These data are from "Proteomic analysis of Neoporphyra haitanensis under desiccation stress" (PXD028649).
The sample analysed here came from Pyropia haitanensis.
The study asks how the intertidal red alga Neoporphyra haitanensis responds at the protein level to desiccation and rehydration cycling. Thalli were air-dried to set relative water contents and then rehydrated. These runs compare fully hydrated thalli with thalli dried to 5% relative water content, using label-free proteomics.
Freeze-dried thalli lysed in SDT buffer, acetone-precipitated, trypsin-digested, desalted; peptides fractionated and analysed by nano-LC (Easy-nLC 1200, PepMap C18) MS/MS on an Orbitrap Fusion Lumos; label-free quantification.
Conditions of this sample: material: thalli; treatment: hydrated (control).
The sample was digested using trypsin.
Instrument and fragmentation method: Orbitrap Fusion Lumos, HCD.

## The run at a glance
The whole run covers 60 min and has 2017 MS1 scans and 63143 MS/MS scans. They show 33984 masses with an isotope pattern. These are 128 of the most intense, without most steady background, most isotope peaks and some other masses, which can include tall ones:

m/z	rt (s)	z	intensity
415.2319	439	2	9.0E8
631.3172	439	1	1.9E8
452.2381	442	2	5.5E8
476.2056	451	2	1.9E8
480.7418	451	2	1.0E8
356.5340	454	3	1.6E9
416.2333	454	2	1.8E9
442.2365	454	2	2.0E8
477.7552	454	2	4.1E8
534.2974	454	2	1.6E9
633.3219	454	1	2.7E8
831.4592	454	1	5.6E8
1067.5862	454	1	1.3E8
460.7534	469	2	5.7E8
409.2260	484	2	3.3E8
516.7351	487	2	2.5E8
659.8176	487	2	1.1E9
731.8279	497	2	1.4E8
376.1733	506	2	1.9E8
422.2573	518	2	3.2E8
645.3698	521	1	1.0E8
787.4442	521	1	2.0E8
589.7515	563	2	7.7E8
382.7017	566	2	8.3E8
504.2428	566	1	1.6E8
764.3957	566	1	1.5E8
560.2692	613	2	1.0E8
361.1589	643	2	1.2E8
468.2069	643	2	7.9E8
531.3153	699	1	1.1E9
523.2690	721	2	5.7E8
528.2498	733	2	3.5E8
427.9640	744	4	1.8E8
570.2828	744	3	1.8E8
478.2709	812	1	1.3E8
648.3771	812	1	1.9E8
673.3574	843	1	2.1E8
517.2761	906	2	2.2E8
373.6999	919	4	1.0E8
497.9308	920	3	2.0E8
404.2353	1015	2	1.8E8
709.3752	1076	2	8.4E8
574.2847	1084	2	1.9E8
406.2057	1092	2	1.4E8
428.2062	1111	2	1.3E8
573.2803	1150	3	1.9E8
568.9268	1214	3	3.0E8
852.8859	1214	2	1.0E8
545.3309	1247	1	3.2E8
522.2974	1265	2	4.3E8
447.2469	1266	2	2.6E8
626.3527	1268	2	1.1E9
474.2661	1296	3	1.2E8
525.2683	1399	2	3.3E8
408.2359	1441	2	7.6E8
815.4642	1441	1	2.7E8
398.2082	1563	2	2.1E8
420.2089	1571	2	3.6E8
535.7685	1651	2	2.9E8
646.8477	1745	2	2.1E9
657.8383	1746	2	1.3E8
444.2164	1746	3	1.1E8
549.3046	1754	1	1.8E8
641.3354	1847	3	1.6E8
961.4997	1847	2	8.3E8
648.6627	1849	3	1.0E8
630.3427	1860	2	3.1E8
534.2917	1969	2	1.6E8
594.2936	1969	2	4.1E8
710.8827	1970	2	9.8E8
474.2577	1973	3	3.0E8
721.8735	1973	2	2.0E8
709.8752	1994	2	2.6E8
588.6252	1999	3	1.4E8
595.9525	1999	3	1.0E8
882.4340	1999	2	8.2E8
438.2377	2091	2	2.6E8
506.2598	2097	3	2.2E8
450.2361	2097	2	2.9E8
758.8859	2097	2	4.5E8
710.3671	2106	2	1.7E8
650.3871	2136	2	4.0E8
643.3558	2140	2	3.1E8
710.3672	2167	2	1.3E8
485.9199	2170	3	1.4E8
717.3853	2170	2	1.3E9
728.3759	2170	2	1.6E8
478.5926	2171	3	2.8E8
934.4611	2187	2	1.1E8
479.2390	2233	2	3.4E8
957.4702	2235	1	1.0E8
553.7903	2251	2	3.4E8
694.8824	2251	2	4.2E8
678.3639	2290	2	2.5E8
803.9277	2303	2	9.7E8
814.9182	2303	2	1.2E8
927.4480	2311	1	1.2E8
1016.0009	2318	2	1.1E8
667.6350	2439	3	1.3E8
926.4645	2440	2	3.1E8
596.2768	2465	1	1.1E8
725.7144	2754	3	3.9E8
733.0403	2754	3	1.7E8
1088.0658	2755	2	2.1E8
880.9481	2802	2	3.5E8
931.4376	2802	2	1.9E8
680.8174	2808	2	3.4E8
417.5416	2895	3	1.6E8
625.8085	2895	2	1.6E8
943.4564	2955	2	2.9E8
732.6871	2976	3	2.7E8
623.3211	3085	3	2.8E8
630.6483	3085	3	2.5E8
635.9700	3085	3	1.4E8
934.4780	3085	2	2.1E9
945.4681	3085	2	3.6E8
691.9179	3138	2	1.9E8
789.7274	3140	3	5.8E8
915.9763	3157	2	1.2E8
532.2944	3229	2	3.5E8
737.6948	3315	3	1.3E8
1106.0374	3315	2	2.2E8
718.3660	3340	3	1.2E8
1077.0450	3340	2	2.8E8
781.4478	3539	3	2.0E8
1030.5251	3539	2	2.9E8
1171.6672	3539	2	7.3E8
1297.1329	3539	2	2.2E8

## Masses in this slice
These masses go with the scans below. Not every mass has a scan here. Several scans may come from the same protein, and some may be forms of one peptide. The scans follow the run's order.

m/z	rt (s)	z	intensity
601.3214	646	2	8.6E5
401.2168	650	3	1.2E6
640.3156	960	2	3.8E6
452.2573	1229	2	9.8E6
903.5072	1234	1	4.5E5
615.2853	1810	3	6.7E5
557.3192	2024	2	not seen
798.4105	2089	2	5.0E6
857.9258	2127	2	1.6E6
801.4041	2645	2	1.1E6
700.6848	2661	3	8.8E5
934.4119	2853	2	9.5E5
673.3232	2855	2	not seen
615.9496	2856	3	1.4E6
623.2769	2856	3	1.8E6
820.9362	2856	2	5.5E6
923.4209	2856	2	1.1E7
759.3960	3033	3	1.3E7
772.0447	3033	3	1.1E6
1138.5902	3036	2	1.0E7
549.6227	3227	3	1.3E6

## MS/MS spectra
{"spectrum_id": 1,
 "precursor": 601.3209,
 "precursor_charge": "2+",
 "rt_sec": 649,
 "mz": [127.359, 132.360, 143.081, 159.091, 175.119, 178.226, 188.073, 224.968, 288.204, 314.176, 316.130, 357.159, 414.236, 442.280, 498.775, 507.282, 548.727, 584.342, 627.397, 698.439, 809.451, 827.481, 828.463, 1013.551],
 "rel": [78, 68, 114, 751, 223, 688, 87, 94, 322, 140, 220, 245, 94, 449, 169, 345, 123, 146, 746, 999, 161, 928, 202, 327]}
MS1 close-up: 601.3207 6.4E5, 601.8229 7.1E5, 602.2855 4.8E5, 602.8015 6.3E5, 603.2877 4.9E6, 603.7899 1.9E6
Assignments: 175.119 (y(1) +R), 442.280 (y(4) +PVA), 627.397 (y(6) +GK), 698.439 (y(7) +A), 827.481 (y(8) +E), 414.236 (y(8)++), 1013.551 (y(9) +W), 507.282 (y(9)++), 809.451 (y(8)-H2O), 498.775 (y(9)-NH3++), 357.159 (b(3)-H2O), 316.130 (int. WE), 159.091 (W immonium)
Likeliest peptide: STWEAGKPVAR
Confidence in the match: 99%
Competing matches: n/a
From: Uncharacterized protein (I4F81_006009, A0ACC3C0H6, Pyropia yezoensis)

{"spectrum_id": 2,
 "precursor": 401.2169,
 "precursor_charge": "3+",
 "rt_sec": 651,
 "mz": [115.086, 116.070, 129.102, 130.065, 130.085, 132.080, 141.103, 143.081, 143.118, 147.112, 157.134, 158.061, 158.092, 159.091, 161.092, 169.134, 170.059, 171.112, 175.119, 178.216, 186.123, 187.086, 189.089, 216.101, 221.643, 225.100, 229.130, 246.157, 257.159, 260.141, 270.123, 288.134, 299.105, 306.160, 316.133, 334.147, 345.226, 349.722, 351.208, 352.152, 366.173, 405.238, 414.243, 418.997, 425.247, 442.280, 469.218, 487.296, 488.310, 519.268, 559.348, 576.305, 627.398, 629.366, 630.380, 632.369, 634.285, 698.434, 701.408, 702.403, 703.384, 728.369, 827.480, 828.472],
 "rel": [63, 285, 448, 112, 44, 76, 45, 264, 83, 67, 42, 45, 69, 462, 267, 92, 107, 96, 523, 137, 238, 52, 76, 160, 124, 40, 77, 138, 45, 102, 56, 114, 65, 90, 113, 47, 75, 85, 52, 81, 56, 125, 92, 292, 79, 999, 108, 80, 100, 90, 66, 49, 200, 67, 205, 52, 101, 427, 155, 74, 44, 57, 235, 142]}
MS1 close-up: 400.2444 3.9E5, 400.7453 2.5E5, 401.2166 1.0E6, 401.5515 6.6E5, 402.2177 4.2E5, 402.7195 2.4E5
The same neutral mass as scan 1, at another charge and at about the same time. Shared peaks include scan 1's y(1), y(4), y(6), y(7), y(8) and y(8)++.
Assignments: 175.119 (y(1) +R), 246.157 (y(2) +A), 345.226 (y(3) +V), 442.280 (y(4) +P), 221.643 (y(4)++), 627.398 (y(6) +GK), 698.434 (y(7) +A), 349.722 (y(7)++), 827.480 (y(8) +E), 414.243 (y(8)++), 189.089 (b(2) +ST), 158.092 (y(1)-NH3), 229.130 (y(2)-NH3), 425.247 (y(4)-NH3), 405.238 (y(8)-H2O++), 161.092 (a(2)), 143.118 (int. VA-CO), 171.112 (int. VA), 186.123 (int. GK), 260.141 (int. TW-CO), 270.123 (int. TW-H2O), 288.134 (int. TW), 316.133 (int. WE), 159.091 (W immonium)
Likeliest peptide: STWEAGKPVAR
Confidence in the match: 99%
Competing matches: n/a
From: Uncharacterized protein (I4F81_006009, A0ACC3C0H6, Pyropia yezoensis)

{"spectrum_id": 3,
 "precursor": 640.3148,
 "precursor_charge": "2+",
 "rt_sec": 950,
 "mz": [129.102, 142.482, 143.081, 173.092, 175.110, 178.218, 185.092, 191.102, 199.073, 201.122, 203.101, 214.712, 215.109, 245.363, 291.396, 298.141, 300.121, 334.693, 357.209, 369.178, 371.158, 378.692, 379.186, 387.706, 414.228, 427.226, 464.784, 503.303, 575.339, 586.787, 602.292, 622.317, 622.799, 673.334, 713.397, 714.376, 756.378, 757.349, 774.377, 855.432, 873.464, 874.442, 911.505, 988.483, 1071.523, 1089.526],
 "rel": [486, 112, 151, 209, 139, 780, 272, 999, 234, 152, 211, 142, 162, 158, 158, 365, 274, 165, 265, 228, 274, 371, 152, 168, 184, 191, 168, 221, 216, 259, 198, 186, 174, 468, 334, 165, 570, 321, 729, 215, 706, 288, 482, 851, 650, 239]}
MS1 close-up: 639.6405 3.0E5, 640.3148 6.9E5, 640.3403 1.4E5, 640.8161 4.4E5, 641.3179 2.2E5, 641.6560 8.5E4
Assignments: 191.102 (y(2) +TA), 357.209 (b(3) +KVE), 602.292 (b(5) +MN), 673.334 (b(6) +A), 774.377 (b(7) +T), 873.464 (b(8) +V), 988.483 (b(9) +D), 1089.526 (b(10) +T), 173.092 (y(2)-H2O), 756.378 (b(7)-H2O), 757.349 (b(7)-NH3), 378.692 (b(7)-H2O++), 379.186 (b(7)-NH3++), 855.432 (b(8)-H2O), 1071.523 (b(10)-H2O), 586.787 (b(11)-H2O++), 185.092 (int. TT-H2O), 201.122 (int. TV), 203.101 (int. TT)
Likeliest peptide: KVEMNATVDTTA
Confidence in the match: 99%
Competing matches: n/a
From: Uncharacterized protein (I4F81_012594, A0ACC3CJY5, Pyropia yezoensis)

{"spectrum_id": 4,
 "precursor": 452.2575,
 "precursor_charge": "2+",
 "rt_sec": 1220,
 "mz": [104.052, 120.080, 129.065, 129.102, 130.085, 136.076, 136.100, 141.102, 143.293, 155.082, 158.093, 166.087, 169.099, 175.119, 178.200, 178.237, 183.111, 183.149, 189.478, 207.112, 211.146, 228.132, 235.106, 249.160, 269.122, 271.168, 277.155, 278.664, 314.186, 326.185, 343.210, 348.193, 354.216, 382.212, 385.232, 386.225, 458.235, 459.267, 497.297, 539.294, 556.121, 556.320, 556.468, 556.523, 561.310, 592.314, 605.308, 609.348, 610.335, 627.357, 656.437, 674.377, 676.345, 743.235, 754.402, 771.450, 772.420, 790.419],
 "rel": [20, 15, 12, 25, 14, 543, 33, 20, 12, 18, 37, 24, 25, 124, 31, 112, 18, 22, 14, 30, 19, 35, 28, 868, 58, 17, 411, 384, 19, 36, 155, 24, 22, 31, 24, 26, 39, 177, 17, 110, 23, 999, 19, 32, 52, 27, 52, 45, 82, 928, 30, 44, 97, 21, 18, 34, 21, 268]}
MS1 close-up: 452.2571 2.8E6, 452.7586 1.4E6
Assignments: 175.119 (y(1) +R), 459.267 (y(4) +GNL), 556.320 (y(5) +P), 278.664 (y(5)++), 627.357 (y(6) +A), 314.186 (y(6)++), 790.419 (y(7) +Y), 277.155 (b(2) +LY), 348.193 (b(3) +A), 158.093 (y(1)-NH3), 539.294 (y(5)-NH3), 610.335 (y(6)-NH3), 249.160 (a(2)), 155.082 (int. PG), 207.112 (int. YA-CO), 235.106 (int. YA), 382.212 (int. PGNL), 136.076 (Y immonium)
Likeliest peptide: LYAPGNLR
Confidence in the match: 99%
Competing matches: n/a
From: Uncharacterized protein (I4F81_012594, A0ACC3CJY5, Pyropia yezoensis)

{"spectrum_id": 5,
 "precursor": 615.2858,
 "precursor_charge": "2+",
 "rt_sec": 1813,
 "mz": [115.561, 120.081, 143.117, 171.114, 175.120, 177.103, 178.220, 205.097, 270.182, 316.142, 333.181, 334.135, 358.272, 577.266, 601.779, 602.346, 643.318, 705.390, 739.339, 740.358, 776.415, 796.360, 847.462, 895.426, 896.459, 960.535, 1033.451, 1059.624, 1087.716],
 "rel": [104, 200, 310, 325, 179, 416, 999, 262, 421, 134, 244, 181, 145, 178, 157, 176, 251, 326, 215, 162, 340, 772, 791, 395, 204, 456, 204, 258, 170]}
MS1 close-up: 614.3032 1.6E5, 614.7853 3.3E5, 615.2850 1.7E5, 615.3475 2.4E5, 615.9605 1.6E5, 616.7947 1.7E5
Assignments: 175.120 (y(1) +R), 739.339 (y(7)), 796.360 (y(8) +G), 895.426 (y(9) +V), 205.097 (b(2) +GF), 334.135 (b(3) +E), 577.266 (b(6) +VGS), 177.103 (a(2)), 120.081 (F immonium)
Likeliest peptide: GFEVGSGFDGTR at M+1
Confidence in the match: 99%
Competing matches: n/a
From: Uncharacterized protein (I4F81_004967, A0ACC3BXQ8, Pyropia yezoensis)

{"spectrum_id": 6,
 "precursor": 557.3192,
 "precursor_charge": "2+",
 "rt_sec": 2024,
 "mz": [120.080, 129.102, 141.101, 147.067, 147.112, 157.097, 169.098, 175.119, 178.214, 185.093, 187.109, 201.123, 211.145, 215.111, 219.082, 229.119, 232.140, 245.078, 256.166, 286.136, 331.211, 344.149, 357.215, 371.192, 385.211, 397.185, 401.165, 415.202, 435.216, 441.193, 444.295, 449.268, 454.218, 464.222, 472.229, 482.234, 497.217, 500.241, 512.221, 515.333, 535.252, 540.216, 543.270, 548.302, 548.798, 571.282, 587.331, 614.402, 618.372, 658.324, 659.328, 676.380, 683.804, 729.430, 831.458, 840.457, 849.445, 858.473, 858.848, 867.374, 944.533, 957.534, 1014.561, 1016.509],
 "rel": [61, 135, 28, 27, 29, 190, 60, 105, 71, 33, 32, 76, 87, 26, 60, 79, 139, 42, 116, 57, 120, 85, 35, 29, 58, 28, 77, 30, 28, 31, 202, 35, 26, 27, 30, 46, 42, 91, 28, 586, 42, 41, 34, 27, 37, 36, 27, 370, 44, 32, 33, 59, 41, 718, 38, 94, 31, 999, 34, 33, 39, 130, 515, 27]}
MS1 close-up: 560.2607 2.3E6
Assignments: 175.119 (y(1) +R), 232.140 (y(2) +G), 331.211 (y(3) +V), 444.295 (y(4) +L), 515.333 (y(5) +A), 614.402 (y(6) +V), 729.430 (y(7) +D), 858.473 (y(8) +E), 957.534 (y(9) +V), 1014.561 (y(10) +G), 157.097 (b(2) +VG), 256.166 (b(3) +V), 385.211 (b(4) +E), 500.241 (b(5) +D), 840.457 (y(8)-H2O), 129.102 (a(2)), 357.215 (a(4)), 201.123 (int. VE-CO), 229.119 (int. VE), 245.078 (int. ED), 344.149 (int. VED)
Likeliest peptide: VGVEDVALVGR
Confidence in the match: 99%
Competing matches: n/a
From: Uncharacterized protein (I4F81_007655, A0ACC3C4S9, Pyropia yezoensis)

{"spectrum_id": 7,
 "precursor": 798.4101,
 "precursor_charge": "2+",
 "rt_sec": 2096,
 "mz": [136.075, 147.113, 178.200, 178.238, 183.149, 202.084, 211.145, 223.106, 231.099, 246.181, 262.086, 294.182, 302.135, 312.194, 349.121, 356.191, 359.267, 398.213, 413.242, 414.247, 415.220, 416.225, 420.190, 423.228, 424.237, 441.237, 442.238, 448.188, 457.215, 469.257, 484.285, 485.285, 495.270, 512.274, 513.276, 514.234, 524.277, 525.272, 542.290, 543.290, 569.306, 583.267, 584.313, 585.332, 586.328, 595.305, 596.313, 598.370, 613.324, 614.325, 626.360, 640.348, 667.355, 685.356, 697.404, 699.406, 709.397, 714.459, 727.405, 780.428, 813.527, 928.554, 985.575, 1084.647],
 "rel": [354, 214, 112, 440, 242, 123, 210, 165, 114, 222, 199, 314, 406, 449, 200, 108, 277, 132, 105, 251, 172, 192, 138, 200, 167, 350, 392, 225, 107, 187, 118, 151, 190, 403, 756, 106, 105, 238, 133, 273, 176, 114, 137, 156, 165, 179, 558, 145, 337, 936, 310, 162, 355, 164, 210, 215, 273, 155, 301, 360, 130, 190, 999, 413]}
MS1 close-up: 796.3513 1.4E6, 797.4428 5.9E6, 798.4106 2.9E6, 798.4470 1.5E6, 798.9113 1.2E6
Assignments: 147.113 (y(1) +K), 246.181 (y(2) +V), 359.267 (y(3) +L), 714.459 (y(6) +NQI), 813.527 (y(7) +V), 928.554 (y(8) +D), 985.575 (y(9) +G), 1084.647 (y(10) +V), 484.285 (y(9)-H2O++), 448.188 (b(5)-CH4SO), 223.106 (a(2)), 136.075 (Y immonium)
Likeliest peptide: YSGGM[Oxidation]VGDVNQILVK
Confidence in the match: 99%
Competing matches: n/a
From: Uncharacterized protein (I4F81_012594, A0ACC3CJY5, Pyropia yezoensis)

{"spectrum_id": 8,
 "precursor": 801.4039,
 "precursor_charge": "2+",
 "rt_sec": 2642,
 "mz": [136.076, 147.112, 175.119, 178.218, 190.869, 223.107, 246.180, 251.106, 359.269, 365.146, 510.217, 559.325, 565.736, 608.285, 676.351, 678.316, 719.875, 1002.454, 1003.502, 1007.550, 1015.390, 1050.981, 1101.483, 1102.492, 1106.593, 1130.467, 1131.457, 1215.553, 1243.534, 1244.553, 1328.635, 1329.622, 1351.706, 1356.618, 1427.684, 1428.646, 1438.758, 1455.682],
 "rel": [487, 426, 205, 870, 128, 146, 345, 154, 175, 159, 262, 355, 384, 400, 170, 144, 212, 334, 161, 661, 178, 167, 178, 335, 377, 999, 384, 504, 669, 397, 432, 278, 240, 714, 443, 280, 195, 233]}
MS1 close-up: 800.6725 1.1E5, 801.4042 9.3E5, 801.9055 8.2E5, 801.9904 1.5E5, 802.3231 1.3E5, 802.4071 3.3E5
Against scan 7, this peptide measures about 5.99 Da heavier. The peaks in common include scan 7's y(1), y(2) and y(3).
Assignments: 147.112 (y(1) +K), 246.180 (y(2) +V), 359.269 (y(3) +L), 1007.550 (y(9)), 1351.706 (y(13)), 676.351 (y(13)++), 1438.758 (y(14) +S), 719.875 (y(14)++), 251.106 (b(2) +YS), 365.146 (b(4) +GG), 1130.467 (b(11)), 1243.534 (b(12) +I), 1356.618 (b(13) +L), 1455.682 (b(14) +V), 223.107 (a(2)), 1328.635 (a(13)), 136.076 (Y immonium)
Likeliest peptide: YSGGMVGDVNQILVK with a sodium ion in place of a proton (+21.982 Da) (unlocalised)
Confidence in the match: 90%
Competing matches: n/a
From: Uncharacterized protein (I4F81_012594, A0ACC3CJY5, Pyropia yezoensis)

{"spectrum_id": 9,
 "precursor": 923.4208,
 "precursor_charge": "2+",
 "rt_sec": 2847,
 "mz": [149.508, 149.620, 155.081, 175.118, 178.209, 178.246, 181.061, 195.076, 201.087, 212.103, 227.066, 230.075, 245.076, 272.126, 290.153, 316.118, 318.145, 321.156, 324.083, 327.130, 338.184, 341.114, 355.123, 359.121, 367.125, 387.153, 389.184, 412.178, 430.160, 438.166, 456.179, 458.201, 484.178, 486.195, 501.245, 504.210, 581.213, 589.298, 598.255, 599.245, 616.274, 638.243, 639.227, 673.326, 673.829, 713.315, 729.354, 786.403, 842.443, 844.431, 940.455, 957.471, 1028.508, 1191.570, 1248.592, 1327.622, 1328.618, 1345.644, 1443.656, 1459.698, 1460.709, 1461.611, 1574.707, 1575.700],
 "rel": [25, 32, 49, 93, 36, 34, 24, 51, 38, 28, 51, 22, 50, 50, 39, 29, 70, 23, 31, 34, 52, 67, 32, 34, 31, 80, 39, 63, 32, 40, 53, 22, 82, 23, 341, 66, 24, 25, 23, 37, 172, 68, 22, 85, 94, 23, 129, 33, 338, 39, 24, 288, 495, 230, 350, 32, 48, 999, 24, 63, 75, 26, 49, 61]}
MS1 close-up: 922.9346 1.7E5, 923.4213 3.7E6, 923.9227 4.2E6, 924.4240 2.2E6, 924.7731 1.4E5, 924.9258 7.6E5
Assignments: 175.118 (y(1) +R), 338.184 (y(2) +Y), 501.245 (y(3) +Y), 616.274 (y(4) +D), 729.354 (y(5) +I), 842.443 (y(6) +L), 957.471 (y(7) +D), 1028.508 (y(8) +A), 1191.570 (y(9) +Y), 1248.592 (y(10) +G), 1345.644 (y(11) +P), 673.326 (y(11)++), 1459.698 (y(12) +N), 1574.707 (y(13) +D), 272.126 (b(3) +AAE), 387.153 (b(4) +D), 598.255 (b(6) +NP), 321.156 (y(2)-NH3), 599.245 (y(4)-NH3), 940.455 (y(7)-NH3), 1327.622 (y(11)-H2O), 1328.618 (y(11)-NH3), 581.213 (b(6)-NH3), 638.243 (b(7)-NH3), 155.081 (int. PG), 201.087 (int. AE), 212.103 (int. NP), 227.066 (int. ED-H2O), 230.075 (int. DN), 245.076 (int. ED), 318.145 (int. PGY), 327.130 (int. DNP), 359.121 (int. EDN), 389.184 (int. PGYA), 430.160 (int. AEDN), 504.210 (int. PGYAD), 673.829 (y(11)++ iso1), 1460.709 (y(12) iso1), 1575.700 (y(13) iso1)
Likeliest peptide: AAEDNPGYADLIDYYR
Confidence in the match: 99%
Competing matches: n/a
From: Uncharacterized protein (I4F81_012594, A0ACC3CJY5, Pyropia yezoensis)

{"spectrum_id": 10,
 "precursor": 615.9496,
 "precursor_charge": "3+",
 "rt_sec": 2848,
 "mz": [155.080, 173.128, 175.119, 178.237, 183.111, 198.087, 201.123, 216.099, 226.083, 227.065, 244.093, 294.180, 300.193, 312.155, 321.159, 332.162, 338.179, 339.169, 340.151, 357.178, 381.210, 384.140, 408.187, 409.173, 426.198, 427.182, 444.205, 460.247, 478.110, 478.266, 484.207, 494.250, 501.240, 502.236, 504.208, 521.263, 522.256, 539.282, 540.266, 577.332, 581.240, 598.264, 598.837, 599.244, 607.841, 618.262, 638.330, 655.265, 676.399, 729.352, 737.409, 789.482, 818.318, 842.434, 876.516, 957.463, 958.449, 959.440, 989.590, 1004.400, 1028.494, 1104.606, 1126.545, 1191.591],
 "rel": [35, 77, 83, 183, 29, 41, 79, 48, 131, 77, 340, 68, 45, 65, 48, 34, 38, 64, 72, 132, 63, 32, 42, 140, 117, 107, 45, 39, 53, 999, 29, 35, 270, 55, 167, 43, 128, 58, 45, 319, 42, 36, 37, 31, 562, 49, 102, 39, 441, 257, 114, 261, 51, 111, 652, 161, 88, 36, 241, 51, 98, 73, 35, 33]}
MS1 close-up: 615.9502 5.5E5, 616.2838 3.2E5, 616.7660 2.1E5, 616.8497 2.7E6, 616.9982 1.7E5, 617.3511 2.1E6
The same neutral mass as scan 9, in a different charge state and at about the same time. Recurring here: that scan's y(1), y(2), y(3), y(5), y(6), y(7) and y(8).
Assignments: 175.119 (y(1) +R), 338.179 (y(2) +Y), 501.240 (y(3) +Y), 729.352 (y(5) +ID), 842.434 (y(6) +L), 957.463 (y(7) +D), 1028.494 (y(8) +A), 655.265 (b(7)), 818.318 (b(8) +Y), 1004.400 (b(10) +AD), 321.159 (y(2)-NH3), 484.207 (y(3)-NH3), 598.264 (y(4)-H2O), 599.244 (y(4)-NH3)
Likeliest peptide: AAEDNPGYADLIDYYR
Confidence in the match: 99%
Competing matches: n/a
From: Uncharacterized protein (I4F81_012594, A0ACC3CJY5, Pyropia yezoensis)
Further peaks fit a co-eluting peptide: QDISIVVPSFK, charge 2, m/z 616.85; its peaks: 244.093 (b(2)), 294.180 (y(2)), 381.210 (y(3)), 444.205 (b(4)), 478.266 (y(4)), 577.332 (y(5)), 676.399 (y(6)), 789.482 (y(7)), 876.516 (y(8)), 989.590 (y(9))

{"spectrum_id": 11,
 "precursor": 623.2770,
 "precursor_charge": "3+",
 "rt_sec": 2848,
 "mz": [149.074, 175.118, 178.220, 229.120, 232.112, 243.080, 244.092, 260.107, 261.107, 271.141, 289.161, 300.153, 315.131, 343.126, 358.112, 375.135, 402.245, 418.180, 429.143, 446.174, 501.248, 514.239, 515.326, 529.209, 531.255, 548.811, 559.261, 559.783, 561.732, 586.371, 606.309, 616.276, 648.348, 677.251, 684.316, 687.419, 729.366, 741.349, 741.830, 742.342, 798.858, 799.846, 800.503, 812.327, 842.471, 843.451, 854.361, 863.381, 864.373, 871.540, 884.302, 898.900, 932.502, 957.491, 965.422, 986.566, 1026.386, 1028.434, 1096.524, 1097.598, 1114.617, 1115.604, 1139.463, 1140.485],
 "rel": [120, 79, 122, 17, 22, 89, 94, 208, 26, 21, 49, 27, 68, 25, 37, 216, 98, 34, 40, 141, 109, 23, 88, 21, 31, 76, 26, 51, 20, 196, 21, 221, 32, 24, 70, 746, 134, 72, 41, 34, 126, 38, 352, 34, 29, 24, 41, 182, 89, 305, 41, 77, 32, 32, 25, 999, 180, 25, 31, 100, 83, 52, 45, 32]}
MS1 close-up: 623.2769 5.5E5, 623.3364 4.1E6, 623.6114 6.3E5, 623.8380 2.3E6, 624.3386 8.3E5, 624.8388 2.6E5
Compared with scan 9, the neutral mass is about 21.98 Da heavier. Recurring here: that scan's y(1), y(3), y(4) and y(5). Moved by the same mass, divided by the ion's charge: that scan's y(11)++ to 684.316.
Assignments: 175.118 (y(1) +R), 501.248 (y(3) +YY), 616.276 (y(4) +D), 729.366 (y(5) +I), 684.316 (y(11)++), 741.349 (y(12)++ +N), 798.858 (y(13)++ +D), 863.381 (y(14)++ +E), 898.900 (y(15)++ +A), 1026.386 (b(10)), 1139.463 (b(11) +L), 854.361 (y(14)-H2O++), 429.143 (int. GYAD[Cation:Na])
Likeliest peptide: AAEDNPGYADLIDYYR with a sodium ion in place of a proton (+21.982 Da); the site is not settled
Confidence in the match: 90%
Competing matches: n/a
From: Uncharacterized protein (I4F81_012594, A0ACC3CJY5, Pyropia yezoensis)

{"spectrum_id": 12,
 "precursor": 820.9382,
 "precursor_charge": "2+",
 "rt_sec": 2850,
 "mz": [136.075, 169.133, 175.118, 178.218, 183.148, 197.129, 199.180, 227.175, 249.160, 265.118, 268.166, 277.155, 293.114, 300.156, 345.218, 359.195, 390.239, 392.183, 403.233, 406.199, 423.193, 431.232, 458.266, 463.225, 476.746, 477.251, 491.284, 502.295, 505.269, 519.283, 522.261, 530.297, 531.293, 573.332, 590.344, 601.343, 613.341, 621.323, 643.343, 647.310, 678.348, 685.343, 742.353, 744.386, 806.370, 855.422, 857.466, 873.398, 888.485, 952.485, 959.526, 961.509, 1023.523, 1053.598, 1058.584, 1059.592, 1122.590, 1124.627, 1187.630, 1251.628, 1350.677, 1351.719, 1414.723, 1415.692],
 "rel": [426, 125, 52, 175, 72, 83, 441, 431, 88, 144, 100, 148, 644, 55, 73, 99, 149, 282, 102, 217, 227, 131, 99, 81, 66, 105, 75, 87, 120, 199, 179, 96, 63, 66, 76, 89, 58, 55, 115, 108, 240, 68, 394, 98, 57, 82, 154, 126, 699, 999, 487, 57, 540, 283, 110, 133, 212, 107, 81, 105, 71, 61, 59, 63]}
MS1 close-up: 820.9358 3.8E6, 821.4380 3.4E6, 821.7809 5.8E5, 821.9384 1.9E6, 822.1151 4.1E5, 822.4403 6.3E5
Assignments: 423.193 (y(3) +M[Oxidation]EK), 522.261 (y(4) +V), 742.353 (y(6) +GY), 952.485 (y(8) +PI), 476.746 (y(8)++), 1023.523 (y(9) +A), 1122.590 (y(10) +V), 1251.628 (y(11) +E), 227.175 (b(2) +LL), 390.239 (b(3) +Y), 519.283 (b(4) +E), 359.195 (y(3)-CH4SO), 458.266 (y(4)-CH4SO), 621.323 (y(5)-CH4SO), 678.348 (y(6)-CH4SO), 888.485 (y(8)-CH4SO), 959.526 (y(9)-CH4SO), 1187.630 (y(11)-CH4SO), 199.180 (a(2)), 268.166 (int. VAP), 300.156 (int. EVA), 392.183 (int. YEV), 406.199 (int. LYE), 431.232 (int. PIGY), 505.269 (int. LYEV), 530.297 (int. PIGYV), 136.075 (Y immonium)
Likeliest peptide: LLYEVAPIGYVM[Oxidation]EK
Confidence in the match: 99%
Competing matches: n/a
From: Uncharacterized protein (I4F81_012594, A0ACC3CJY5, Pyropia yezoensis)

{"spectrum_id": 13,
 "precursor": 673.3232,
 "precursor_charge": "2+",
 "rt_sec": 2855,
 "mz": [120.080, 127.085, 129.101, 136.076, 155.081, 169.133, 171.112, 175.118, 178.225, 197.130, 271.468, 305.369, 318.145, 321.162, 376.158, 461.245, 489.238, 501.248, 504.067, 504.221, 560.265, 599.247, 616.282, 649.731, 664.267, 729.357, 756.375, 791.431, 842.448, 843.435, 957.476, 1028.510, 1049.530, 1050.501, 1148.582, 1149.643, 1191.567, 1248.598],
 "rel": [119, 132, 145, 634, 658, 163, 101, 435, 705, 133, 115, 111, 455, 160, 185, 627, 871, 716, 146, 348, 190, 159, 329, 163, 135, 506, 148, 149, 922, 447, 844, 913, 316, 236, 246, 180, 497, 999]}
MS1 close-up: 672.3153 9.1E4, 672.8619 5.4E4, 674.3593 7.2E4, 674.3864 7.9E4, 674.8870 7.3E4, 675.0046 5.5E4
Compared with scan 10, this peptide measures about 500.20 Da lighter. Recurring here: scan 10's y(1), y(3), y(5), y(6), y(7) and y(8).
Assignments: 175.118 (y(1) +R), 501.248 (y(3) +YY), 616.282 (y(4) +D), 729.357 (y(5) +I), 842.448 (y(6) +L), 957.476 (y(7) +D), 1028.510 (y(8) +A), 1191.567 (y(9) +Y), 1248.598 (y(10) +G), 155.081 (b(2) +PG), 318.145 (b(3) +Y), 504.221 (b(5) +AD), 321.162 (y(2)-NH3), 599.247 (y(4)-NH3), 127.085 (a(2)), 136.076 (Y immonium)
Likeliest peptide: PGYADLIDYYR
Confidence in the match: 90%
Competing matches: n/a
From: Uncharacterized protein (I4F81_012594, A0ACC3CJY5, Pyropia yezoensis)

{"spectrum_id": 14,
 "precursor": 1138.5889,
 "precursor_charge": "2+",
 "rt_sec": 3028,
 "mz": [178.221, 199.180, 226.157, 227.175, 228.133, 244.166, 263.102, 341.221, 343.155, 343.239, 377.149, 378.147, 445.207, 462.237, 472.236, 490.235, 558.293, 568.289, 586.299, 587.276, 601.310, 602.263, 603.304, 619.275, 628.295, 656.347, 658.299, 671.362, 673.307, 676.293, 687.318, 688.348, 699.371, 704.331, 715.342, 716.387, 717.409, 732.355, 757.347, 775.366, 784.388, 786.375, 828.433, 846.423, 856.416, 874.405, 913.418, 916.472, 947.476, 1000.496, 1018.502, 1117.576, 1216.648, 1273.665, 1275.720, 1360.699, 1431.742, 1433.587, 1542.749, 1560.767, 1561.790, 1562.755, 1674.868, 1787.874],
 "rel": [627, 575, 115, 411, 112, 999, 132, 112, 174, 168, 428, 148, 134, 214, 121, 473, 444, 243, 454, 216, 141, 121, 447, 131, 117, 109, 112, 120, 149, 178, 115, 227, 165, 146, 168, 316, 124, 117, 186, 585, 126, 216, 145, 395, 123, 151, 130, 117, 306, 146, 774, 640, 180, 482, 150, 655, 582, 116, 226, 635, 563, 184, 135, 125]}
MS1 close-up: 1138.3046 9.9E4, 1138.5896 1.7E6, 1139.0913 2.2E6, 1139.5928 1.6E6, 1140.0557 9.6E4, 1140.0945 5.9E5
Assignments: 244.166 (y(2) +PK), 343.239 (y(3) +V), 601.310 (y(5) +EE), 688.348 (y(6) +S), 846.423 (y(8) +AS), 947.476 (y(9) +T), 1018.502 (y(10) +A), 1117.576 (y(11) +V), 1216.648 (y(12) +V), 1273.665 (y(13) +G), 1360.699 (y(14) +S), 1431.742 (y(15) +A), 1560.767 (y(16) +E), 1787.874 (y(18) +NL), 227.175 (b(2) +II), 603.304 (b(5) +FDN), 716.387 (b(6) +L), 916.472 (b(8) +EA), 226.157 (y(2)-H2O), 1000.496 (y(10)-H2O), 1542.749 (y(16)-H2O), 828.433 (y(17)-H2O++), 699.371 (b(6)-NH3), 199.180 (a(2)), 228.133 (int. NL), 263.102 (int. FD)
Likeliest peptide: IIFDNLEASGVVATASSEEVPK
Confidence in the match: 99%
Competing matches: n/a
From: Uncharacterized protein (I4F81_012594, A0ACC3CJY5, Pyropia yezoensis)

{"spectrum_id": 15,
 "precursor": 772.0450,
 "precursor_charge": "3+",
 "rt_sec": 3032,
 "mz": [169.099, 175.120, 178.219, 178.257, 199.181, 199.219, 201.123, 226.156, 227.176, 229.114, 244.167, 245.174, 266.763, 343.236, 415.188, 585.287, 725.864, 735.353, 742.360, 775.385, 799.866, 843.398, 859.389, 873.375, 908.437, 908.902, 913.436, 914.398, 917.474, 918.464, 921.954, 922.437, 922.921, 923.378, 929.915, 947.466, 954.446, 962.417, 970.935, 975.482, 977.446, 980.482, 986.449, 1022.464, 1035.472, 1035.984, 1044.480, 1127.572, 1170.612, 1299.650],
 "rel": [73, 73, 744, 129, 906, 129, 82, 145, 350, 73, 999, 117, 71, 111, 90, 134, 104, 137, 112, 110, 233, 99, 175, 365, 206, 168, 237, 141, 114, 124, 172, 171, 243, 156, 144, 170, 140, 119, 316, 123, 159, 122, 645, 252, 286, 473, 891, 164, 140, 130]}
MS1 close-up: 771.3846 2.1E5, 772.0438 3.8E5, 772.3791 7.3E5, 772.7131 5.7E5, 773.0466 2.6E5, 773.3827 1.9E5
Assignments: 244.167 (y(2) +PK), 343.236 (y(3) +V), 775.385 (y(7)), 947.466 (y(9) +TA), 799.866 (y(16)++), 913.436 (y(18)++ +NL), 970.935 (y(19)++ +D), 1044.480 (y(20)++ +F), 227.176 (b(2) +II), 226.156 (y(2)-H2O), 1035.472 (y(20)-H2O++), 199.181 (a(2))
Likeliest peptide: IIFDNLEASGVVATASSEEVPK and a calcium ion in place of two protons (+37.947 Da), position not fixed by the fragments
Confidence in the match: 40%
Competing matches: n/a
From: Uncharacterized protein (I4F81_012594, A0ACC3CJY5, Pyropia yezoensis), if the peptide is right

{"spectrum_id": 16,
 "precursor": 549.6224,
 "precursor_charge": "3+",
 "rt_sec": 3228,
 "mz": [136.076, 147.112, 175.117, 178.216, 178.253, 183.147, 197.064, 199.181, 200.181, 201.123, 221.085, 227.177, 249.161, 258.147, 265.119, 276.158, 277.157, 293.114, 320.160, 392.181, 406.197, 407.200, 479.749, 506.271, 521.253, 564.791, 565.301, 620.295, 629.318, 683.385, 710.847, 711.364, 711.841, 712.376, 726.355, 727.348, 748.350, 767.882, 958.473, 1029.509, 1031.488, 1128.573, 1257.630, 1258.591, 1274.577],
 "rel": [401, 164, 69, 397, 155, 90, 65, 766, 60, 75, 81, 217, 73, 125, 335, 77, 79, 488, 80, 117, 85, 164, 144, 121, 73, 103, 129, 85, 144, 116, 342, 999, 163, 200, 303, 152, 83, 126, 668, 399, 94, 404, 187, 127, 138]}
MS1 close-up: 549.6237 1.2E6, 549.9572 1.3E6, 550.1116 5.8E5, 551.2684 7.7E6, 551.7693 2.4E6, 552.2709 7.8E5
Assignments: no assignments
Likeliest peptide: none found

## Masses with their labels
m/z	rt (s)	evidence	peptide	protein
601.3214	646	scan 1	STWEAGKPVAR	Uncharacterized protein (A0ACC3C0H6)
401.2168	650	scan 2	STWEAGKPVAR	Uncharacterized protein (A0ACC3C0H6)
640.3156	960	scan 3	KVEMNATVDTTA	Uncharacterized protein (A0ACC3CJY5)
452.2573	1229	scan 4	LYAPGNLR	Uncharacterized protein (A0ACC3CJY5)
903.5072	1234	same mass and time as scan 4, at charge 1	LYAPGNLR	Uncharacterized protein (A0ACC3CJY5)
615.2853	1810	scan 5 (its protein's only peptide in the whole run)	GFEVGSGFDGTR at M+1	Uncharacterized protein (A0ACC3BXQ8) (rests on one peptide)
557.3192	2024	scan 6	VGVEDVALVGR	Uncharacterized protein (A0ACC3C4S9)
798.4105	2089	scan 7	YSGGM[Oxidation]VGDVNQILVK	Uncharacterized protein (A0ACC3CJY5)
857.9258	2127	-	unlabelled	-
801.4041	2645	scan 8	YSGGMVGDVNQILVK + a sodium ion in place of a proton (+21.982 Da) (site open)	Uncharacterized protein (A0ACC3CJY5)
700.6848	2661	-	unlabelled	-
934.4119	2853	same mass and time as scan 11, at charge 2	AAEDNPGYADLIDYYR with a sodium ion in place of a proton (+21.982 Da) (unlocalised)	Uncharacterized protein (A0ACC3CJY5)
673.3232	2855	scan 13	PGYADLIDYYR	Uncharacterized protein (A0ACC3CJY5)
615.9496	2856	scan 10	AAEDNPGYADLIDYYR	Uncharacterized protein (A0ACC3CJY5)
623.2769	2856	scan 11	AAEDNPGYADLIDYYR plus a sodium ion in place of a proton (+21.982 Da), site not determined	Uncharacterized protein (A0ACC3CJY5)
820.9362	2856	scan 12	LLYEVAPIGYVM[Oxidation]EK	Uncharacterized protein (A0ACC3CJY5)
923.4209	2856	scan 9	AAEDNPGYADLIDYYR	Uncharacterized protein (A0ACC3CJY5)
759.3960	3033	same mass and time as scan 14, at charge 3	IIFDNLEASGVVATASSEEVPK	Uncharacterized protein (A0ACC3CJY5)
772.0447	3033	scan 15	IIFDNLEASGVVATASSEEVPK + a calcium ion in place of two protons (+37.947 Da) (site open) (only a guess)	Uncharacterized protein (A0ACC3CJY5), if the peptide is right
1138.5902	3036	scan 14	IIFDNLEASGVVATASSEEVPK	Uncharacterized protein (A0ACC3CJY5)
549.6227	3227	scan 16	unlabelled	-

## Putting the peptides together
- Scans 3, 4, 7, 8, 9, 10, 11, 12, 13 and 14: 7 peptides of Uncharacterized protein (I4F81_012594, A0ACC3CJY5, Pyropia yezoensis). These scans cover residues 117-138, 241-264, 272-286, 305-318 and 362-373 of its 373 residues. Scan 15 may belong here too.